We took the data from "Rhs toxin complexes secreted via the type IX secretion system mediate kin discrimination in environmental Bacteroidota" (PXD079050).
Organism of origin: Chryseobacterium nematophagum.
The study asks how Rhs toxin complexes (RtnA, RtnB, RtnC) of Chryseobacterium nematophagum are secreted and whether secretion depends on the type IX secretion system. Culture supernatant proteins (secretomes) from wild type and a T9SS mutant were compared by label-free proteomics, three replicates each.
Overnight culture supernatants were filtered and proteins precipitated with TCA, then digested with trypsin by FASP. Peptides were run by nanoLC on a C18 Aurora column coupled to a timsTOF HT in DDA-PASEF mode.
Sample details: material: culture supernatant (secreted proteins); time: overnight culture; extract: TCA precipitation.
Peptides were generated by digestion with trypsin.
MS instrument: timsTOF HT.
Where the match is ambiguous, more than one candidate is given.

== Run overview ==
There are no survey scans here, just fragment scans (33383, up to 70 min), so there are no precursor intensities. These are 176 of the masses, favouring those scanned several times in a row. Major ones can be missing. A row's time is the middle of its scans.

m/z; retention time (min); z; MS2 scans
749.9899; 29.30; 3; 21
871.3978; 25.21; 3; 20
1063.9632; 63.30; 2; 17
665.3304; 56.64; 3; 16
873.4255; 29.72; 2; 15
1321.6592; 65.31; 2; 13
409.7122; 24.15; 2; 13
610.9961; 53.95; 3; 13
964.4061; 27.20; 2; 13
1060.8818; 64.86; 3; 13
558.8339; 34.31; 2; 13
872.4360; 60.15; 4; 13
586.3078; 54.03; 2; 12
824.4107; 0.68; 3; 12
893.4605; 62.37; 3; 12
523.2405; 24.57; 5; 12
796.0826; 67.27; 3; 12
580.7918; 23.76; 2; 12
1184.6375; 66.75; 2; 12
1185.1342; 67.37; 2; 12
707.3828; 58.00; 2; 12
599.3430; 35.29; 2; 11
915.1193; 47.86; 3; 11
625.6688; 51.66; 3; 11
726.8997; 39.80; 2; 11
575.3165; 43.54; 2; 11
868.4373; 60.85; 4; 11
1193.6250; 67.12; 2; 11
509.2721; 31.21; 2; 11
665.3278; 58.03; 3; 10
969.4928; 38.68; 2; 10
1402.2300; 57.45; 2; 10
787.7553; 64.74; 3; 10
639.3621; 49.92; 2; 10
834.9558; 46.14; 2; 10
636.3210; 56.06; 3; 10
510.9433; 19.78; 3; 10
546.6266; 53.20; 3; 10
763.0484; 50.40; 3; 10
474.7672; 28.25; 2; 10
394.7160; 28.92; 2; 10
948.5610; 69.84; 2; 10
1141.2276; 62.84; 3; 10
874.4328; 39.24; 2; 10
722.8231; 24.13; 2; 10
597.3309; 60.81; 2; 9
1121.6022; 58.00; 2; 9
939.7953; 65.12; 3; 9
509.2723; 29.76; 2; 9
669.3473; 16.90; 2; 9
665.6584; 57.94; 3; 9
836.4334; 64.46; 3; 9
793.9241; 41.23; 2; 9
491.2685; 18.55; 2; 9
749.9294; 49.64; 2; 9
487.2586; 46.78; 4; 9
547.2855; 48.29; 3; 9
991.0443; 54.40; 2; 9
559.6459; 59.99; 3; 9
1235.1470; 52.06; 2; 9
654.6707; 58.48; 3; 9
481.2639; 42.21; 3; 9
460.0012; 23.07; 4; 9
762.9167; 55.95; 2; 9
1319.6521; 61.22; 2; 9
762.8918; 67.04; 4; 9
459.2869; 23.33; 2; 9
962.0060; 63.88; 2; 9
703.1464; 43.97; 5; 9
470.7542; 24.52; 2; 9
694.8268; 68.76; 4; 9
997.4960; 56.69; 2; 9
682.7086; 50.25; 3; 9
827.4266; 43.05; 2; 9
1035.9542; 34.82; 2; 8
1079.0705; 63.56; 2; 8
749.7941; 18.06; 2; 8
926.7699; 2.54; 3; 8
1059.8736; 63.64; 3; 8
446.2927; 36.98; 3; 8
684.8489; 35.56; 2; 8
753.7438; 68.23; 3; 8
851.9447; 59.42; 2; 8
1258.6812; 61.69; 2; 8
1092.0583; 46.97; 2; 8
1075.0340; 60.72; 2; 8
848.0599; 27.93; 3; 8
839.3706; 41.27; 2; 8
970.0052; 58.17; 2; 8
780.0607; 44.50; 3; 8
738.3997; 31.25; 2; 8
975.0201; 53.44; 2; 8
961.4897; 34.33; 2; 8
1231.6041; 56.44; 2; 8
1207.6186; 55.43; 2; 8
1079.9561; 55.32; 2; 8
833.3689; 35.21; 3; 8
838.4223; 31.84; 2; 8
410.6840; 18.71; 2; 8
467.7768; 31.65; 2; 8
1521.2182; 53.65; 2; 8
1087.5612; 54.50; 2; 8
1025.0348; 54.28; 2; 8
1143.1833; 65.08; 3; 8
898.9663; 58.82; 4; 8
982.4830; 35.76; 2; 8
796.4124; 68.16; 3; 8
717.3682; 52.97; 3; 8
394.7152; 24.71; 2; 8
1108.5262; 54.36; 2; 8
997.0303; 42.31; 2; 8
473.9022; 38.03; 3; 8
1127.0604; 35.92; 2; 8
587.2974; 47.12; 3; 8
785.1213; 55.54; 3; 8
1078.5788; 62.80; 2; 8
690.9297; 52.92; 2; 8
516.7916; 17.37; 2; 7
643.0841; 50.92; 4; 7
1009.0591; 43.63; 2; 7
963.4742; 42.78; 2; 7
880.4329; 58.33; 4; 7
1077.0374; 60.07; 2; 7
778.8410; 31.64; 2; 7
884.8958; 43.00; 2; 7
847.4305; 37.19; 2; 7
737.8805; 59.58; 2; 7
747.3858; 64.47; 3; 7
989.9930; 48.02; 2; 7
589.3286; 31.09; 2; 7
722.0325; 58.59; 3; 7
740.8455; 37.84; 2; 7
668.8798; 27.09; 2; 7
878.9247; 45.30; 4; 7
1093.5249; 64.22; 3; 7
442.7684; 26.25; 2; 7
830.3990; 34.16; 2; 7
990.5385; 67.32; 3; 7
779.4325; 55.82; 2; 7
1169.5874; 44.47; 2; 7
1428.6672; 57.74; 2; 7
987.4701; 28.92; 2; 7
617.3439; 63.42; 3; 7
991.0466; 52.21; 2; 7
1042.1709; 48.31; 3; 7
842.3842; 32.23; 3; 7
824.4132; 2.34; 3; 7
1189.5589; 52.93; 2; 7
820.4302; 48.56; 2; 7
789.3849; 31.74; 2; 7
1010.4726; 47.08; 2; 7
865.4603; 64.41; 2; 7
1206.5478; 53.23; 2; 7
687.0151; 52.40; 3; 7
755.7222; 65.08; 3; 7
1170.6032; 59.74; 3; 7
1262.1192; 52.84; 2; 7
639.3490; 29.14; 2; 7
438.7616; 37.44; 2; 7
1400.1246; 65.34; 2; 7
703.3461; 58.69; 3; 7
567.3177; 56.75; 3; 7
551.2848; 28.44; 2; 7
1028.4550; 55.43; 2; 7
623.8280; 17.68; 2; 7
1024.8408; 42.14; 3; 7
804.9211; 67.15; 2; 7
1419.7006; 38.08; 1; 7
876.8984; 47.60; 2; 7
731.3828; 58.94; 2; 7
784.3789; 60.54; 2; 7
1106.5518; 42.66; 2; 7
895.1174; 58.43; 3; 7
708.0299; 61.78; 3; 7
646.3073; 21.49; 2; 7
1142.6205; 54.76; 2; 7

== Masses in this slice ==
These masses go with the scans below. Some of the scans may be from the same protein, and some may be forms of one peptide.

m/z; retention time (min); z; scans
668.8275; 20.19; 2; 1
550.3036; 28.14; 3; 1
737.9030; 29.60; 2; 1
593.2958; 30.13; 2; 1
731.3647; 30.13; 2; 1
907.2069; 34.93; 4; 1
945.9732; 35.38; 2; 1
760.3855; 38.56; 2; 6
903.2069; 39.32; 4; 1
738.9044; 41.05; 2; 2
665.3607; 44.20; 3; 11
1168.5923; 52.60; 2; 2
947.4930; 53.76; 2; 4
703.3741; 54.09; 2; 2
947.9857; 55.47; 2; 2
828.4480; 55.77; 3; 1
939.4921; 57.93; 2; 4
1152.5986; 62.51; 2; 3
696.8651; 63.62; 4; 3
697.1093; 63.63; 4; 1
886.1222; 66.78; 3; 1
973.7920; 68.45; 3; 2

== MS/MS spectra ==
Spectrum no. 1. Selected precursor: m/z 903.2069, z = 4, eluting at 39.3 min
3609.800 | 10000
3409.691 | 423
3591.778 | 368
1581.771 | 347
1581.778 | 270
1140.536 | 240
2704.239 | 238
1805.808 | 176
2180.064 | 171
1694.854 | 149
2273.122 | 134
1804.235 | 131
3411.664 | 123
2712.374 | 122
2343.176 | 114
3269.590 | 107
Identified fragments:
  3609.80 prec
  3409.69 y30
  1581.77 y14
  1140.54 y9
  2180.06 y19
  1694.85 y15
Candidates:
- SIAANMKENETKINEELIGAQGKPQEIDGYYR (prob. 60%)
- something else (prob. 40%)

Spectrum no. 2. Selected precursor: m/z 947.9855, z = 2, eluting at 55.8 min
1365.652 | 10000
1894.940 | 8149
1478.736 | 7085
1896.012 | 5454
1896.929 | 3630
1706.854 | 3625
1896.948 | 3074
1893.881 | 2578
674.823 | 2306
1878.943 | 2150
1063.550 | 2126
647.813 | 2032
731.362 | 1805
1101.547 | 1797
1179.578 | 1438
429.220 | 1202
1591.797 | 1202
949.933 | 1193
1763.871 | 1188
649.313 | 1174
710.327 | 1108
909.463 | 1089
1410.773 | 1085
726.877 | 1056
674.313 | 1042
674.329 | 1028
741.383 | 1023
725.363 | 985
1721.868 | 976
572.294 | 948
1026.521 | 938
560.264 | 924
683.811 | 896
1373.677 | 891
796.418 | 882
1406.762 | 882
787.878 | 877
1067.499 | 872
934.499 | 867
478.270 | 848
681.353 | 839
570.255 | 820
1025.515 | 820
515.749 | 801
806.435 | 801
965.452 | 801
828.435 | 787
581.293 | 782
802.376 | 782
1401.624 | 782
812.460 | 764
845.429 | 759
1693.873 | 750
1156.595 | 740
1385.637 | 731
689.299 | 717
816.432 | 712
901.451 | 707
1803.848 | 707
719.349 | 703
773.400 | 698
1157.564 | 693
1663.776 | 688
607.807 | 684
Identified fragments:
  1365.65 b13
  1478.74 b14
  1706.85 b16
  674.82 b13-NH3^2+
  647.81 b12^2+
  731.36 b14-NH3^2+
  1179.58 b11
  1591.80 b15
  1763.87 b17
  710.33 b6
  674.33 b13-H2O^2+
  796.42 b15^2+
  965.45 b9
  581.29 b11-H2O^2+
  901.45 b9-CH4SO
Candidates:
- TYAAM[+15.9949]RPSATLN[+0.9840]AIIDGI (prob. 98%)

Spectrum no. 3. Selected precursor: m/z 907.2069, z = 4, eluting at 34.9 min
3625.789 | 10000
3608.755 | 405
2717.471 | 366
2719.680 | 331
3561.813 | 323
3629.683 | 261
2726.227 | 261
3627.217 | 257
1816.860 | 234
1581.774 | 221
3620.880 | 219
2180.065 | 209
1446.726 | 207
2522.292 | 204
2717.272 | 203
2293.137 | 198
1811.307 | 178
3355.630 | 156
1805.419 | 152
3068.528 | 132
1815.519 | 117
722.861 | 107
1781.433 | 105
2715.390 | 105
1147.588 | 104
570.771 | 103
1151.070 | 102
Identified fragments:
  3625.79 prec
  1581.77 y14
  2180.07 y19
  1446.73 b13
  2522.29 y22
  2293.14 y20
  3068.53 b28
  570.77 y9^2+
  1151.07 b21^2+
Candidates:
- SIAANM[+15.9949]KENETKINEELIGAQGKPQEIDGYYR (prob. 60%)
- something else (prob. 40%)

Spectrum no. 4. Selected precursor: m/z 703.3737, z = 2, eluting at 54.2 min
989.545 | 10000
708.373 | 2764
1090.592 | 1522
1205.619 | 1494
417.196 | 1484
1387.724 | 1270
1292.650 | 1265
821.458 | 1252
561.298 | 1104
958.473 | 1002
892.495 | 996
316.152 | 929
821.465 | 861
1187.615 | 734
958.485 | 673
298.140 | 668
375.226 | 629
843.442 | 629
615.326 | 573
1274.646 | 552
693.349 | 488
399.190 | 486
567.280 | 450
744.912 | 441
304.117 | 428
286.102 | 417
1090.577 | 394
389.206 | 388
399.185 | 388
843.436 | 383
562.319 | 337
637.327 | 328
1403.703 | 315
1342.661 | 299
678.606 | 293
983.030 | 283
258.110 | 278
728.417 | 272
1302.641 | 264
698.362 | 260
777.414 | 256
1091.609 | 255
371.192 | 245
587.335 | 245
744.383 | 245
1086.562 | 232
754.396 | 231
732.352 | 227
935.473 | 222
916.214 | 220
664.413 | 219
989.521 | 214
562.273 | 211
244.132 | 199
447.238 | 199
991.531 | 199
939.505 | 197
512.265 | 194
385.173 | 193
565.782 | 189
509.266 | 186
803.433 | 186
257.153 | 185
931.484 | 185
Identified fragments:
  989.55 y8
  708.37 y5
  1090.59 y9
  1205.62 y10
  417.20 b4
  1292.65 y11
  821.46 y6
  561.30 y4
  892.50 y7
  316.15 b3
  1187.62 y10-H2O
  298.14 b3-H2O
  375.23 y3
  615.33 int(PAIFW)
  1274.65 y11-H2O
  567.28 b6-H2O
  389.21 a4
  399.19 b4-H2O
  728.42 int(PAIFWL)
  698.36 b7
  244.13 y2-H2O
  447.24 int(IFW)
  385.17 int(DTPA)
  803.43 y6-H2O
Candidates:
- LSDTPAIFWLDK (prob. 99%)

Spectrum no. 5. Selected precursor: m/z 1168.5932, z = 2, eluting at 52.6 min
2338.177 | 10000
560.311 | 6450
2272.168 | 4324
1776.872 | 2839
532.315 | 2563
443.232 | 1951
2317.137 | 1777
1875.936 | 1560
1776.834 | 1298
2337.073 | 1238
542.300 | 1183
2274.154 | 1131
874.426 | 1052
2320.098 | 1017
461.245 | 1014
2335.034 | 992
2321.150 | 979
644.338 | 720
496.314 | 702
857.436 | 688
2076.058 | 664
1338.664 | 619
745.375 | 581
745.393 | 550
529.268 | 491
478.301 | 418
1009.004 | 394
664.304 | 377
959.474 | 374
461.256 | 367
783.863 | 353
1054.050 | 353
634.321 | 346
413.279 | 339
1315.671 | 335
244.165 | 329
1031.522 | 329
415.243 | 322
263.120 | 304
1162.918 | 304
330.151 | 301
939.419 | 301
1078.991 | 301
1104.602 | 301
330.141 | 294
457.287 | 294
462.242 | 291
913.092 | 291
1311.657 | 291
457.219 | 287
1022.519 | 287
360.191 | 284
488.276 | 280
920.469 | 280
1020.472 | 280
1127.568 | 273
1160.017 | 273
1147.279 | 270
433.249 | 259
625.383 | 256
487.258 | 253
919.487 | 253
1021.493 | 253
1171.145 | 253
Identified fragments:
  560.31 b5
  1776.87 y19
  532.32 a5
  443.23 b4-H2O
  1875.94 y20
  542.30 b5-H2O
  874.43 y10
  461.25 b4
  644.34 y8
  496.31 b5-CH4SO
  2076.06 y22
  745.38 y9
  783.86 y17^2+
  413.28 int(LSIV)
  1315.67 b13
  244.17 y2
  1031.52 b9
  330.15 b3-H2O
  1127.57 b11-H2O
  433.25 a4
  1021.49 y11
Candidates:
- M[+15.9949]LSIVPLM[+15.9949]NGGGLFETGAGGSAPK (prob. 90%)

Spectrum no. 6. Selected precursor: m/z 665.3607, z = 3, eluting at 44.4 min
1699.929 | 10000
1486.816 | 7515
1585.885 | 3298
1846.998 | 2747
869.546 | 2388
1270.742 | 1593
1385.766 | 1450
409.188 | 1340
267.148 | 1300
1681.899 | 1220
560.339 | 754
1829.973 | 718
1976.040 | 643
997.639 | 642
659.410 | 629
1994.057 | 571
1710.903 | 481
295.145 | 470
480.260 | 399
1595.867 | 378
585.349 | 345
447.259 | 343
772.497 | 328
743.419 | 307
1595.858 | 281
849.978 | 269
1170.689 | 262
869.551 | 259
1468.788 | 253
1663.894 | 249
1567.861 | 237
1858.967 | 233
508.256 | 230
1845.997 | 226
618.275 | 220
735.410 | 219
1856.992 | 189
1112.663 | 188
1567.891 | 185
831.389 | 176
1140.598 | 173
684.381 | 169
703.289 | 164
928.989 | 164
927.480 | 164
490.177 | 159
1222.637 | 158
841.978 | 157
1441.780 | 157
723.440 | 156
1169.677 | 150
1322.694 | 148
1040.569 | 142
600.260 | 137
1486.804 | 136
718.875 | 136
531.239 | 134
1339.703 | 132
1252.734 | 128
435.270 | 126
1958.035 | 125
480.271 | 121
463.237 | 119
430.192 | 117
Identified fragments: none made
Candidates: unidentified
Part of the spectrum fits: FFNVTNTGDKPLVLSNVK/3 at m/z 665.03, with b2 295.15, b3 409.19, y4 447.26, b4 508.26, y5 560.34, y6 659.41, y7 772.50, y8 869.55, y9 997.64, y10 1112.66, y12 1270.74, y17 1846.00

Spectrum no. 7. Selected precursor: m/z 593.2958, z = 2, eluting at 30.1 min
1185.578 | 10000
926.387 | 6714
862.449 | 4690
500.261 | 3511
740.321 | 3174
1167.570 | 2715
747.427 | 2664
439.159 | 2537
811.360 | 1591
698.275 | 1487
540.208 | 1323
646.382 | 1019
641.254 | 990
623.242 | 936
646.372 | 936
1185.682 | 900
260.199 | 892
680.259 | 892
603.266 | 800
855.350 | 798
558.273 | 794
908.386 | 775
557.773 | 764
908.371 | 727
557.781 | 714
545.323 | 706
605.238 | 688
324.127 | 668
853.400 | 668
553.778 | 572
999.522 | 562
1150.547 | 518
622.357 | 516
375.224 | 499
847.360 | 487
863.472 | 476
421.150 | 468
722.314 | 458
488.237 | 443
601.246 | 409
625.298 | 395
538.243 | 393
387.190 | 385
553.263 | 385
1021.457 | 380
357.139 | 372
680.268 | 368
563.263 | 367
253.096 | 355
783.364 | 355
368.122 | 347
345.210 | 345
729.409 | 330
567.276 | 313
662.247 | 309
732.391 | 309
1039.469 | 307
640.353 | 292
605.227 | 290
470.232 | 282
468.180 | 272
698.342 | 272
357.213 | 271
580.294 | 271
Identified fragments:
  1185.58 prec
  926.39 b9
  862.45 y8
  500.26 y9^2+
  747.43 y7
  439.16 b4
  811.36 b8
  698.28 b7
  540.21 b5
  646.38 y6
  641.25 b6
  623.24 b6-H2O
  260.20 y2
  558.27 y10^2+ M+1
  557.77 y10^2+
  908.37 b9-H2O
  545.32 y5
  324.13 b3
  999.52 y9
  375.22 y3
  421.15 b4-H2O
  387.19 int(TGLD)
  1021.46 b10-H2O
  680.27 b7-H2O
  253.10 int(DH)
  783.36 a8
  368.12 int(DHD)
  729.41 y7-H2O
  1039.47 b10
  357.21 y3-H2O
Candidates:
- ADHDTTGLDIK (prob. 99%)

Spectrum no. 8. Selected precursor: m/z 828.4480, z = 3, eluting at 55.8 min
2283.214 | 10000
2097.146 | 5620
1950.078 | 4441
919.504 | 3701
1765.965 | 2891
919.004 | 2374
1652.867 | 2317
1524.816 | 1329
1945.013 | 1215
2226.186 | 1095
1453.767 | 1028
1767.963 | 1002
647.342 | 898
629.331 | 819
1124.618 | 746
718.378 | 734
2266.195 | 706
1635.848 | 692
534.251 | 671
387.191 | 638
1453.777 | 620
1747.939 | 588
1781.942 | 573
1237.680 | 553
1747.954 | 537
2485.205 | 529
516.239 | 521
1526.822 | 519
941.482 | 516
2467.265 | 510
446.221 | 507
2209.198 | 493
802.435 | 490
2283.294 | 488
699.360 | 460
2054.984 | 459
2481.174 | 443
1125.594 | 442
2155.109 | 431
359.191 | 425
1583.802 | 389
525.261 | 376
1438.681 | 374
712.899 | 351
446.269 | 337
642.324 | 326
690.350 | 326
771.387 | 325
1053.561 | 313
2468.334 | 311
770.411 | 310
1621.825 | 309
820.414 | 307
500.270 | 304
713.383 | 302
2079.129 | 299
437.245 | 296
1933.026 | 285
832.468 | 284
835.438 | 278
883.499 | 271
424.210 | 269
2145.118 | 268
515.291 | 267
Identified fragments:
  2283.21 y21
  2097.15 y19
  1950.08 y18
  919.50 y17^2+ M+1
  1765.97 y16
  919.00 y17^2+
  1652.87 y15
  1524.82 y14
  2226.19 y20
  647.34 b6
  629.33 b6-H2O
  1124.62 y10
  718.38 b7
  2266.20 y21-NH3
  1635.85 y15-NH3
  534.25 b5
  387.19 b4
  1453.78 y13
  1747.94 y16-H2O
  359.19 a4
  446.27 y4
  2079.13 y19-H2O
Candidates:
- SLGEFLALQASLEHLAQTQGNKK (prob. 99%)

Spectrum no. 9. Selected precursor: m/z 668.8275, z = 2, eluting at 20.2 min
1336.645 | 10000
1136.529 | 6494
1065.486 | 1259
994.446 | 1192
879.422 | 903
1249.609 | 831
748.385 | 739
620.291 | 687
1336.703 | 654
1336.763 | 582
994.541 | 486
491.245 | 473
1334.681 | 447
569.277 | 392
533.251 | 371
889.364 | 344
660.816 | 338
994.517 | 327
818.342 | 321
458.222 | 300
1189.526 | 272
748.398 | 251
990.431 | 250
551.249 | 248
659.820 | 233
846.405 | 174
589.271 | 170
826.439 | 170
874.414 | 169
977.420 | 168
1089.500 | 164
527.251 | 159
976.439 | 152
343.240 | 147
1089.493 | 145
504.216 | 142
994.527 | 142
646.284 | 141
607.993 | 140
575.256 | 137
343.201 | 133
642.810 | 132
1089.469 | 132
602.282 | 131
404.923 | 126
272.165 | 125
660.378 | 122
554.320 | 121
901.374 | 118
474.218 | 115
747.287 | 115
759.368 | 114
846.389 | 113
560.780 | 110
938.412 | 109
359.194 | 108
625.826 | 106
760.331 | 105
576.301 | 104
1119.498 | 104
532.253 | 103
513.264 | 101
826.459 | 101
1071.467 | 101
Identified fragments:
  1336.65 prec
  1136.53 y10
  1065.49 y9
  994.45 y8
  879.42 y7
  1249.61 y11
  748.39 y6
  620.29 y5
  491.25 y4
  533.25 y9^2+
  458.22 b5
  659.82 prec-H2O^2+
  846.41 b8
  589.27 b6
  977.42 y8-NH3
  976.44 y8-H2O
  1089.49 b10
  504.22 int(N[+0.9840]MKE)
  343.20 b4
  602.28 y5-H2O
  272.17 b3
  474.22 y4-NH3
  359.19 y3-H2O
  1119.50 y10-NH3
  1071.47 b10-H2O
Candidates:
- SIAAN[+0.9840]MKENETK (prob. 99%)

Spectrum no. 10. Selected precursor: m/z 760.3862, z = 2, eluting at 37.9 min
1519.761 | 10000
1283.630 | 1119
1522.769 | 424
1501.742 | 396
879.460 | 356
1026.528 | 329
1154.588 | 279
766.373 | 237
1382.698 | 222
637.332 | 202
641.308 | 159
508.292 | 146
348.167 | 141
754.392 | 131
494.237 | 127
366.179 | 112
Identified fragments:
  1519.76 prec
  1283.63 y10
  879.46 y7
  1026.53 y8
  1154.59 y9
  766.37 y6
  1382.70 y11
  637.33 y5
  641.31 b5
  508.29 y4
  348.17 b3-H2O
  754.39 b6
  494.24 b4
  366.18 b3
Candidates:
- HVEQFIEEGYLR (prob. 50%)
- HVEQFLEEGYLR (prob. 50%)

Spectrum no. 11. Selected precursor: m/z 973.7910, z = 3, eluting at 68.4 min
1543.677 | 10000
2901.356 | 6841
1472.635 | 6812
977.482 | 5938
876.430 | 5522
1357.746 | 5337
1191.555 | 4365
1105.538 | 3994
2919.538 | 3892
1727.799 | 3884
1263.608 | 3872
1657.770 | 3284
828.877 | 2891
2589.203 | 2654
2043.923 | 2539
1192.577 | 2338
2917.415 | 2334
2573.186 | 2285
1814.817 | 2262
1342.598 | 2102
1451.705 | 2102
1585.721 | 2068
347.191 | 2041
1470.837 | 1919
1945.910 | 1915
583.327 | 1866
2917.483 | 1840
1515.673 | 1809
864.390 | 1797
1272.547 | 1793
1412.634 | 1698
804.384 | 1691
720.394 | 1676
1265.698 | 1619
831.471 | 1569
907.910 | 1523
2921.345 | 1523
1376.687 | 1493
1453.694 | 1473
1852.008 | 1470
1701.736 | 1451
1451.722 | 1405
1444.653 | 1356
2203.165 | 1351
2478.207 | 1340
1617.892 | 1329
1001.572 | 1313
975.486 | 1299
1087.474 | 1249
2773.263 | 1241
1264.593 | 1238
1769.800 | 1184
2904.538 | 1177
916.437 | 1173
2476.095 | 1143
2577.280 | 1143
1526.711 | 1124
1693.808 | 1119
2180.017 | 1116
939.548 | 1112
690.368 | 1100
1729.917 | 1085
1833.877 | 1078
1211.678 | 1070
Identified fragments:
  1543.68 b13
  1472.64 b12
  977.48 y9
  876.43 y8
  1105.54 y10
  1727.80 b15
  1263.61 y12
  828.88 b14^2+
  2043.92 b18
  1192.58 y11
  2573.19 b23
  1814.82 b16
  347.19 y3
  1515.67 a13
  864.39 b15^2+
  1272.55 b10
  907.91 b16^2+
  1376.69 y13
  2773.26 b25
  690.37 y6
  1833.88 y17
Candidates:
- GSHYYLAMYWAEALASQTADTEIAEK (prob. 90%)

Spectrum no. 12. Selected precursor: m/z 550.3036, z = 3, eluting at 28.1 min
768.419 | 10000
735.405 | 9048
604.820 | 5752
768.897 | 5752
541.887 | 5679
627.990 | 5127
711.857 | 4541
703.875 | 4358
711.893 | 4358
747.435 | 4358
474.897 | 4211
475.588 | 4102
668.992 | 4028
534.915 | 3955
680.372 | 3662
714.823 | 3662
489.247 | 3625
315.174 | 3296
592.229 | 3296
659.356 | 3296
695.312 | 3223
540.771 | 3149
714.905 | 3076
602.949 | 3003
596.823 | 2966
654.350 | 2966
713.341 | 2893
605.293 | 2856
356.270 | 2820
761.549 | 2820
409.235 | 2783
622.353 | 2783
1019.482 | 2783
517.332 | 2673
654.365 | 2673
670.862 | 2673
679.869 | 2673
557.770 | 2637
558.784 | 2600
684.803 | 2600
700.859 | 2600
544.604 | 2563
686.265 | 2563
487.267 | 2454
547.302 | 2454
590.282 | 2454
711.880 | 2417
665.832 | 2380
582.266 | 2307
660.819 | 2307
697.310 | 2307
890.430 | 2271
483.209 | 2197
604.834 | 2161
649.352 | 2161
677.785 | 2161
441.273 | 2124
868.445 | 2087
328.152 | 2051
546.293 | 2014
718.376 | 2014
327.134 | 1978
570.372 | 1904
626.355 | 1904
Identified fragments:
  768.42 y13^2+
  604.82 y10^2+
  711.86 y12^2+
  747.44 y6
  680.37 y12-CH4SO^2+ M+1
  540.77 y9^2+
  654.35 y11^2+
  622.35 y11-CH4SO^2+
  679.87 y12-CH4SO^2+
  557.77 b10-H2O^2+
  441.27 b4
Candidates:
- ILDVKDAM[+15.9949]TETLKR (prob. 90%)

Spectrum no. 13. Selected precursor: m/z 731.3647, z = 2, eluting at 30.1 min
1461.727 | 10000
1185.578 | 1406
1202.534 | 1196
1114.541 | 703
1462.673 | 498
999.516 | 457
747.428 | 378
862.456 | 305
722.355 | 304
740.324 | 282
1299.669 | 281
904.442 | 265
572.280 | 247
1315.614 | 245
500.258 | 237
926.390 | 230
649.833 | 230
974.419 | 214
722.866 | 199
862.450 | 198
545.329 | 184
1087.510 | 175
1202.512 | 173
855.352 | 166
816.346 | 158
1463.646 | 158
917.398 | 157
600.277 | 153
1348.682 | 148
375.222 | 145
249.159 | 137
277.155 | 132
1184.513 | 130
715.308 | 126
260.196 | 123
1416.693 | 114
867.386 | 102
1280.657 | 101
Against scan 7, this peptide measures about 276.14 Da heavier. Shared peaks include scan 7's y2, y3, y5, y7, y8, y9 and y9^2+. Shifted by that mass: scan 7's b3 to 600.28 (b5 here), b4 to 715.31 (b6 here), b5 to 816.35 (b7 here), b6 to 917.40 (b8 here), b7 to 974.42 (b9 here).
Identified fragments:
  1461.73 prec
  1185.58 y11
  1202.53 b11
  1114.54 y10
  999.52 y9
  747.43 y7
  722.36 prec-H2O^2+
  572.28 a5
  1315.61 b12
  500.26 y9^2+
  649.83 y12^2+
  974.42 b9
  862.45 y8
  545.33 y5
  1087.51 b10
  816.35 b7
  917.40 b8
  600.28 b5
  375.22 y3
  249.16 a2
  277.16 b2
  1184.51 b11-H2O
  715.31 b6
  260.20 y2
  1280.66 y12-H2O
Candidates:
- YLADHDTTGLDIK (prob. 99%)

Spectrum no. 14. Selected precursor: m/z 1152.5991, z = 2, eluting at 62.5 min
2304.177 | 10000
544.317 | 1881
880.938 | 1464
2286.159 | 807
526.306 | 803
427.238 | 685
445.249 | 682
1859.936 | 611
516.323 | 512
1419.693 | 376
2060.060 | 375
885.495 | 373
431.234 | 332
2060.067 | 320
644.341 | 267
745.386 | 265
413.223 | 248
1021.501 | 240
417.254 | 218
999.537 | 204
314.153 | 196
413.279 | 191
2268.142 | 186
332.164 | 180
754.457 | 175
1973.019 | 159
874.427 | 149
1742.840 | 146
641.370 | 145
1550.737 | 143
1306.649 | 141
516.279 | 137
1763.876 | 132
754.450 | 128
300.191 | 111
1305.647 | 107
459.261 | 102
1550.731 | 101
Compared with scan 5, this peptide measures about 31.99 Da lighter. Shared peaks include scan 5's y8, y9, y10 and y11. Shifted by that mass: that scan's b9 to 999.54.
Identified fragments:
  2304.18 prec
  544.32 b5
  880.94 y19^2+
  526.31 b5-H2O
  427.24 b4-H2O
  445.25 b4
  1859.94 y20
  516.32 a5
  1419.69 y16
  2060.06 y22
  885.50 b8
  644.34 y8
  745.39 y9
  1021.50 y11
  417.25 a4
  999.54 b9
  314.15 b3-H2O
  413.28 int(LSIV)
  332.16 b3
  754.46 b7
  1973.02 y21
  874.43 y10
  641.37 b6
  1306.65 y15 M+1
  516.28 y6
  300.19 int(SIV)
  1305.65 y15
  459.26 y5
  1550.73 y17
Candidates:
- MLSIVPLMNGGGLFETGAGGSAPK (prob. 99%)

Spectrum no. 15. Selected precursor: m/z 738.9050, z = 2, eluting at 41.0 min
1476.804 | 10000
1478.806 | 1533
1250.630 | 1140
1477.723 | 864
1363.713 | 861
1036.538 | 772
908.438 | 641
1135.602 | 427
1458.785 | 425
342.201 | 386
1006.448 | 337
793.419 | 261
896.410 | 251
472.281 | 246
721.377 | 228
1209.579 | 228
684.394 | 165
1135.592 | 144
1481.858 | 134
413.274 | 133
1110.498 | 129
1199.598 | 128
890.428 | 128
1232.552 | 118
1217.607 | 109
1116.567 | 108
Identified fragments:
  1476.80 prec
  1250.63 y11
  1363.71 y12
  1036.54 y9
  908.44 y8
  1135.60 y10
  342.20 b3
  793.42 y7
  472.28 y4-H2O
  684.39 b6
  1199.60 b11-H2O
  890.43 y8-H2O
  1217.61 b11
  1116.57 b10
Candidates:
- ILDVKDAMTETLK (prob. 99%)

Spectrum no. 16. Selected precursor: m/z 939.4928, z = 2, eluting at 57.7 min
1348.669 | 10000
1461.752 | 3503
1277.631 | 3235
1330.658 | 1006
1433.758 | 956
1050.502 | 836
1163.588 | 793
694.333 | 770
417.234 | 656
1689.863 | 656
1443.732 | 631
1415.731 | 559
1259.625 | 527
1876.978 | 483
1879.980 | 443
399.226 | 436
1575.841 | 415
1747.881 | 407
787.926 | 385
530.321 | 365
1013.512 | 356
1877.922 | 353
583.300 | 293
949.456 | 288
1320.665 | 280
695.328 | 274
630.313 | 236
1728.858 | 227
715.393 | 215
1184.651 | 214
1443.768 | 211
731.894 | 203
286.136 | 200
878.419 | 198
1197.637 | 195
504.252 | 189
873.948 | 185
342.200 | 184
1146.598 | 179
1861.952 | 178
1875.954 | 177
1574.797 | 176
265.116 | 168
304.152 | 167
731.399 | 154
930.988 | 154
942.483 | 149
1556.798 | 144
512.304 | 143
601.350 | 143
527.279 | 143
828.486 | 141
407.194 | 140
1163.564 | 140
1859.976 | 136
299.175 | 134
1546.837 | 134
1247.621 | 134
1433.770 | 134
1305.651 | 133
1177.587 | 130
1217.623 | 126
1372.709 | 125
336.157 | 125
Against scan 2, the neutral mass is about 16.99 Da lighter. Shifted by that mass, divided by the ion's charge: that scan's b13 to 1348.67, b14 to 1461.75, b15^2+ to 787.93, b16 to 1689.86.
Identified fragments:
  1348.67 b13
  1461.75 b14
  1277.63 b12
  1330.66 b13-H2O
  1433.76 a14
  1050.50 b10
  1163.59 b11
  694.33 b6
  417.23 y4
  1689.86 b16
  1443.73 b14-H2O
  1259.63 b12-H2O
  399.23 y4-H2O
  787.93 b15^2+
  530.32 y5
  949.46 b9
  1320.67 a13
  630.31 b12-H2O^2+
  1728.86 b17-H2O
  715.39 y7
  1184.65 y12
  286.14 y3-H2O
  878.42 b8
  873.95 b17^2+
  342.20 int(IID)
  265.12 b2
  304.15 y3
  930.99 prec-NH3^2+
  512.30 y5-H2O
  601.35 y6
  828.49 y8
  407.19 b4
  336.16 b3
Candidates:
- TYAAMRPSATLNAIIDGI (prob. 99%)

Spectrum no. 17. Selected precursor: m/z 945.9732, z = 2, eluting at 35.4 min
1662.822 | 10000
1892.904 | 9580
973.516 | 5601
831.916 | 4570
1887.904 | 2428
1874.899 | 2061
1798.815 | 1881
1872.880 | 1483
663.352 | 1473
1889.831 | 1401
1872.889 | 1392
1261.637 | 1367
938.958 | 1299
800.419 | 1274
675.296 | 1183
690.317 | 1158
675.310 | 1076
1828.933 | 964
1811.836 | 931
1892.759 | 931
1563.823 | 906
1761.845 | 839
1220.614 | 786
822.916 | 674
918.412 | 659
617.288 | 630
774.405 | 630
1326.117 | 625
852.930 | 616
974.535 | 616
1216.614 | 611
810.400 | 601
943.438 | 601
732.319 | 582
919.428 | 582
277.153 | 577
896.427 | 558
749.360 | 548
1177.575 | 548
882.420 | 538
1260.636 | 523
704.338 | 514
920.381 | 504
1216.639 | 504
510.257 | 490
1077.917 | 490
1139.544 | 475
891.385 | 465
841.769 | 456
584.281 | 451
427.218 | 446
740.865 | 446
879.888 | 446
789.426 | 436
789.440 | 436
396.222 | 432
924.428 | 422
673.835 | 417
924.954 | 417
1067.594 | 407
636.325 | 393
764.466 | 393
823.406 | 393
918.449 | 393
Identified fragments:
  1662.82 y16
  973.52 y9
  831.92 y16^2+
  663.35 y6
  675.30 b6
  822.92 y16-H2O^2+
  918.41 b9
  732.32 b7
  1216.64 y12
  510.26 b5-H2O
  427.22 b4
  673.84 y13-NH3^2+
  823.41 y16-NH3^2+
Candidates:
- LDPTTM[+15.9949]GSVPNVGLM[+15.9949]AQK (prob. 90%)

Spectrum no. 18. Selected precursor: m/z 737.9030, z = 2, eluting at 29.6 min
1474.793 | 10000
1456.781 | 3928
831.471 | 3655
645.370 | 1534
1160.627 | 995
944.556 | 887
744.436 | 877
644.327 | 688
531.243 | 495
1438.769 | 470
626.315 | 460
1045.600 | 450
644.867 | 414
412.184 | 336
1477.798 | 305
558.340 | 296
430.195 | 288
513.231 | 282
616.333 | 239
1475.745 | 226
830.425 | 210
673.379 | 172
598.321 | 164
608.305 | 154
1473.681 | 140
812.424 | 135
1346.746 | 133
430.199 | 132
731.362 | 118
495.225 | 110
Identified fragments:
  1474.79 prec
  831.47 y8
  645.37 y6
  1160.63 y11
  944.56 y9
  744.44 y7
  644.33 b6
  531.24 b5
  626.32 b6-H2O
  1045.60 y10
  644.87 y12^2+
  412.18 b4-H2O
  558.34 y5
  430.20 b4
  513.23 b5-H2O
  616.33 a6
  830.43 b8
  673.38 y13^2+
  812.42 b8-H2O
  731.36 b7
Candidates:
- EGKDTISVSGNVLR (prob. 99%)

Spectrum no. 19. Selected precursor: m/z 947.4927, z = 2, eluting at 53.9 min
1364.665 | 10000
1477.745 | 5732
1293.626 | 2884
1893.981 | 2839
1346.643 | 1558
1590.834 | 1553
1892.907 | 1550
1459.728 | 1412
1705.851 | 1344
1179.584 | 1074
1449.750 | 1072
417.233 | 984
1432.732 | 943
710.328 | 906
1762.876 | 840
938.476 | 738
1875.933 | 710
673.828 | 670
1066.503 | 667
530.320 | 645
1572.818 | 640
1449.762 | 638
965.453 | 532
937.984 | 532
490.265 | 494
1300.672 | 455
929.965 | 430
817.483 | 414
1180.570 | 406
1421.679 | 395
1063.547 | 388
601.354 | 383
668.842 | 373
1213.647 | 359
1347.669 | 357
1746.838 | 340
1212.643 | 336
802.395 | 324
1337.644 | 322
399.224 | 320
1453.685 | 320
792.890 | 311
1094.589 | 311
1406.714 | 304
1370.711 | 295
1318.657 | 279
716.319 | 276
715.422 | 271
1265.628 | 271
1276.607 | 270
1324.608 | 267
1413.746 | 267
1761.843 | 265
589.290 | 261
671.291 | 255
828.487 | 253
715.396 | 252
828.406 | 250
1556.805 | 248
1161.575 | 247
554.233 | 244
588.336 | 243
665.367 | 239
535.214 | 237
Relative to scan 2, this peptide measures about 0.99 Da lighter. Recurring here: that scan's b6, b9 and b11. Moved by the same mass: that scan's b13 to 1364.67, b14 to 1477.75, b15 to 1590.83, b16 to 1705.85, b17 to 1762.88.
Identified fragments:
  1364.67 b13
  1477.75 b14
  1293.63 b12
  1893.98 prec
  1346.64 b13-H2O
  1590.83 b15
  1459.73 b14-H2O
  1705.85 b16
  1179.58 b11
  1449.75 a14
  417.23 y4
  710.33 b6
  1762.88 b17
  938.48 prec-H2O^2+
  673.83 b13-H2O^2+
  1066.50 b10
  530.32 y5
  1572.82 b15-H2O
  965.45 b9
  1300.67 b13-CH4SO
  601.35 y6
  399.22 y4-H2O
  1265.63 a12
  1276.61 b12-NH3
  1413.75 b14-CH4SO
  828.49 y8
  715.40 y7
  1161.58 b11-H2O
  554.23 b5
Candidates:
- TYAAM[+15.9949]RPSATLNAIIDGI (prob. 99%)

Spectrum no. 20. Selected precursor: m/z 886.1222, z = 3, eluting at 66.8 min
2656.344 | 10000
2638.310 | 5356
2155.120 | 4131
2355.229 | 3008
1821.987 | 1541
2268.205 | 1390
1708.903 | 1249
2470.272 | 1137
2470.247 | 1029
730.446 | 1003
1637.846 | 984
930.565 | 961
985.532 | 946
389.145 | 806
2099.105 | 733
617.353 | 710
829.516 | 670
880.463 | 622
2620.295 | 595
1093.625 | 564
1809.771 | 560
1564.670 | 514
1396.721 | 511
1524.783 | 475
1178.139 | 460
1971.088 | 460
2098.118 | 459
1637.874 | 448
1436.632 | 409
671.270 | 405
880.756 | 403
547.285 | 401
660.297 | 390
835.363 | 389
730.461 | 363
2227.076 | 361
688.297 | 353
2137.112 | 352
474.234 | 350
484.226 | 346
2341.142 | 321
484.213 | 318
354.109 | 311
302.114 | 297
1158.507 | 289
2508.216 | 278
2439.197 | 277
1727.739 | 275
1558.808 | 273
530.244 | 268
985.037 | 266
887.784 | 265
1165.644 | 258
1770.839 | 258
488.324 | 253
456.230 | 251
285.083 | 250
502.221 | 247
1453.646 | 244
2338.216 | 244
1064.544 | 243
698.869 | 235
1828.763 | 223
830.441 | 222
Identified fragments:
  2656.34 prec
  2155.12 y20
  2355.23 y22
  1821.99 y17
  2268.21 y21
  1708.90 y16
  2470.25 y23
  389.15 b3
  2099.11 y19 M+1
  1396.72 y13
  1524.78 y14
  1178.14 y22^2+
  2098.12 y19
  1637.87 y15
  547.29 y5
  660.30 a6
  835.36 b7
  688.30 b6
  2137.11 y20-H2O
  484.21 b4-H2O
  302.11 b2
  985.04 y18^2+
  2338.22 y22-NH3
  698.87 y13^2+
Candidates:
- WDSLGEFLALQASLEHLAQTQGNK (prob. 99%)

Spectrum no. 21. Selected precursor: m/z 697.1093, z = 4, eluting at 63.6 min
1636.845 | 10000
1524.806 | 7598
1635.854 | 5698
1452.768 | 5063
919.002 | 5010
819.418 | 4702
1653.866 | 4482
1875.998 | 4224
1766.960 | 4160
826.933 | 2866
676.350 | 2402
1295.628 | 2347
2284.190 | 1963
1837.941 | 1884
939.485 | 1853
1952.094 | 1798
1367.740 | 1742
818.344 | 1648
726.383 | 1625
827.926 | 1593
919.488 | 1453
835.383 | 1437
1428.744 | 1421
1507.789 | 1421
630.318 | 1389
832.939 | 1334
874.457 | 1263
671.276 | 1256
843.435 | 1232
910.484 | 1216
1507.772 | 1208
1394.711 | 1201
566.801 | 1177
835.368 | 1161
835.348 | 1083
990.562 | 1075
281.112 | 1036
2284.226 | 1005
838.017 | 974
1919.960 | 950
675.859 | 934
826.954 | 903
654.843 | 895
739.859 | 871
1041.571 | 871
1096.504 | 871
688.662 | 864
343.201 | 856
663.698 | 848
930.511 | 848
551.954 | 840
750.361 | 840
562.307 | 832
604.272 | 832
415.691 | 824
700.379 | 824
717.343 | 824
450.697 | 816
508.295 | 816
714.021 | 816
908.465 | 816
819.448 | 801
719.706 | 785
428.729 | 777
Identified fragments:
  1636.85 y15-NH3 M+1
  1524.81 y14
  1635.85 y15-NH3
  919.00 y17^2+
  826.93 y15^2+
  1507.79 y14-NH3
  874.46 y8
  910.48 y17-NH3^2+
  835.37 b7
  428.73 y8-H2O^2+
Candidates:
- WDSLGEFLALQASLEHLAQTQGNKK with an M+1 precursor (prob. 30%)
- something else (prob. 70%)

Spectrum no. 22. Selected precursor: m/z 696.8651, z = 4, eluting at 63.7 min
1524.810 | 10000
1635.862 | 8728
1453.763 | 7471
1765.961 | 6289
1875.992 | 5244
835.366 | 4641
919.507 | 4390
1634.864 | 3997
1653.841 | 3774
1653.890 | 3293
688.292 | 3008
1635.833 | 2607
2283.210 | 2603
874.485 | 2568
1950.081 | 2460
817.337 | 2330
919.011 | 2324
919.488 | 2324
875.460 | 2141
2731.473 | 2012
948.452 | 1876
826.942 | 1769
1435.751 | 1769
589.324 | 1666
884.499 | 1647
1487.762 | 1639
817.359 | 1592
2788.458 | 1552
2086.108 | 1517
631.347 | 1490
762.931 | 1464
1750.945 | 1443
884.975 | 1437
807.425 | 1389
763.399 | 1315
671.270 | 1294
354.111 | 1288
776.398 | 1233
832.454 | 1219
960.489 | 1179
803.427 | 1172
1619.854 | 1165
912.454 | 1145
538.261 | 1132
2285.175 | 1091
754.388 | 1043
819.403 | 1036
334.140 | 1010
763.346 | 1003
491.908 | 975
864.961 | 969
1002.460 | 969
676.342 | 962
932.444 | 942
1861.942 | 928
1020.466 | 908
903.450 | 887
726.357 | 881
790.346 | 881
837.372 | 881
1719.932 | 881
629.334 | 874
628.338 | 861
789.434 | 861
Against scan 20, the neutral mass is about 128.09 Da heavier. The peaks in common include scan 20's b6 and b7. Shifted by that mass: that scan's y13 to 1524.81 (y14 here), y15 to 1765.96 (y16 here), y17 to 1950.08 (y18 here), y20 to 2283.21 (y21 here).
Identified fragments:
  1524.81 y14
  1453.76 y13
  1765.96 y16
  835.37 b7
  919.51 y17^2+ M+1
  1634.86 y15-H2O
  688.29 b6
  1635.83 y15-NH3
  2283.21 y21
  874.49 y8
  1950.08 y18
  919.01 y17^2+
  948.45 b8
  826.94 y15^2+
  1435.75 y13-H2O
  589.32 y16^3+
  817.36 b7-H2O
  803.43 y7
  754.39 y14-NH3^2+
  334.14 int(GEF)
Candidates:
- WDSLGEFLALQASLEHLAQTQGNKK (prob. 90%)

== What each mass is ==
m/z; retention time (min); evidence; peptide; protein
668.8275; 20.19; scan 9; SIAAN[+0.9840]MKENETK; Isocitrate dehydrogenase [NADP] (A0A3M7LB53)
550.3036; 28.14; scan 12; ILDVKDAM[+15.9949]TETLKR; Isocitrate dehydrogenase [NADP] (A0A3M7LB53)
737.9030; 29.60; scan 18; EGKDTISVSGNVLR; Isocitrate dehydrogenase [NADP] (A0A3M7LB53)
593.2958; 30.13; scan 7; ADHDTTGLDIK; Isocitrate dehydrogenase [NADP] (A0A3M7LB53)
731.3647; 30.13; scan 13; YLADHDTTGLDIK; Isocitrate dehydrogenase [NADP] (A0A3M7LB53)
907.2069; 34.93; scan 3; SIAANM[+15.9949]KENETKINEELIGAQGKPQEIDGYYR (uncertain); Isocitrate dehydrogenase [NADP] (A0A3M7LB53), if the peptide is right
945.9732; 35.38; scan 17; LDPTTM[+15.9949]GSVPNVGLM[+15.9949]AQK; Isocitrate dehydrogenase [NADP] (A0A3M7LB53)
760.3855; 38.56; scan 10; HVEQFIEEGYLR (I or L uncertain); Isocitrate dehydrogenase [NADP] (A0A3M7LB53)
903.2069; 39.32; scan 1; SIAANMKENETKINEELIGAQGKPQEIDGYYR (uncertain); Isocitrate dehydrogenase [NADP] (A0A3M7LB53), if the peptide is right
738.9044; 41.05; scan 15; ILDVKDAMTETLK; Isocitrate dehydrogenase [NADP] (A0A3M7LB53)
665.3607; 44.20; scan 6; unknown; -
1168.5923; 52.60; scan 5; M[+15.9949]LSIVPLM[+15.9949]NGGGLFETGAGGSAPK; Isocitrate dehydrogenase [NADP] (A0A3M7LB53)
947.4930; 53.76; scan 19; TYAAM[+15.9949]RPSATLNAIIDGI; Isocitrate dehydrogenase [NADP] (A0A3M7LB53)
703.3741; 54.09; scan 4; LSDTPAIFWLDK; Isocitrate dehydrogenase [NADP] (A0A3M7LB53)
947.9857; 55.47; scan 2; TYAAM[+15.9949]RPSATLN[+0.9840]AIIDGI; Isocitrate dehydrogenase [NADP] (A0A3M7LB53)
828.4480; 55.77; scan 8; SLGEFLALQASLEHLAQTQGNKK; Isocitrate dehydrogenase [NADP] (A0A3M7LB53)
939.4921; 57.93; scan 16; TYAAMRPSATLNAIIDGI; Isocitrate dehydrogenase [NADP] (A0A3M7LB53)
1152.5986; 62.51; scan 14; MLSIVPLMNGGGLFETGAGGSAPK; Isocitrate dehydrogenase [NADP] (A0A3M7LB53)
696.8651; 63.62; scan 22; WDSLGEFLALQASLEHLAQTQGNKK; Isocitrate dehydrogenase [NADP] (A0A3M7LB53)
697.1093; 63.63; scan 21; WDSLGEFLALQASLEHLAQTQGNKK with an M+1 precursor (only a guess); Isocitrate dehydrogenase [NADP] (A0A3M7LB53), if the peptide is right
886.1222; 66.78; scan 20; WDSLGEFLALQASLEHLAQTQGNK; Isocitrate dehydrogenase [NADP] (A0A3M7LB53)
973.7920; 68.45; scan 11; GSHYYLAMYWAEALASQTADTEIAEK; Isocitrate dehydrogenase [NADP] (A0A3M7LB53)

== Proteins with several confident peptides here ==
- Scans 2, 4, 5, 7, 8, 9, 10, 11, 12, 13, 14, 15, 16, 17, 18, 19, 20 and 22: 15 peptides of Isocitrate dehydrogenase [NADP] (D1632_09180, A0A3M7LB53). These scans cover residues 398-415, 478-489, 504-530, 533-546, 564-624, 657-682, 685-696 and 722-739 of its 739 residues. Scans 1, 3 and 21 may belong here too.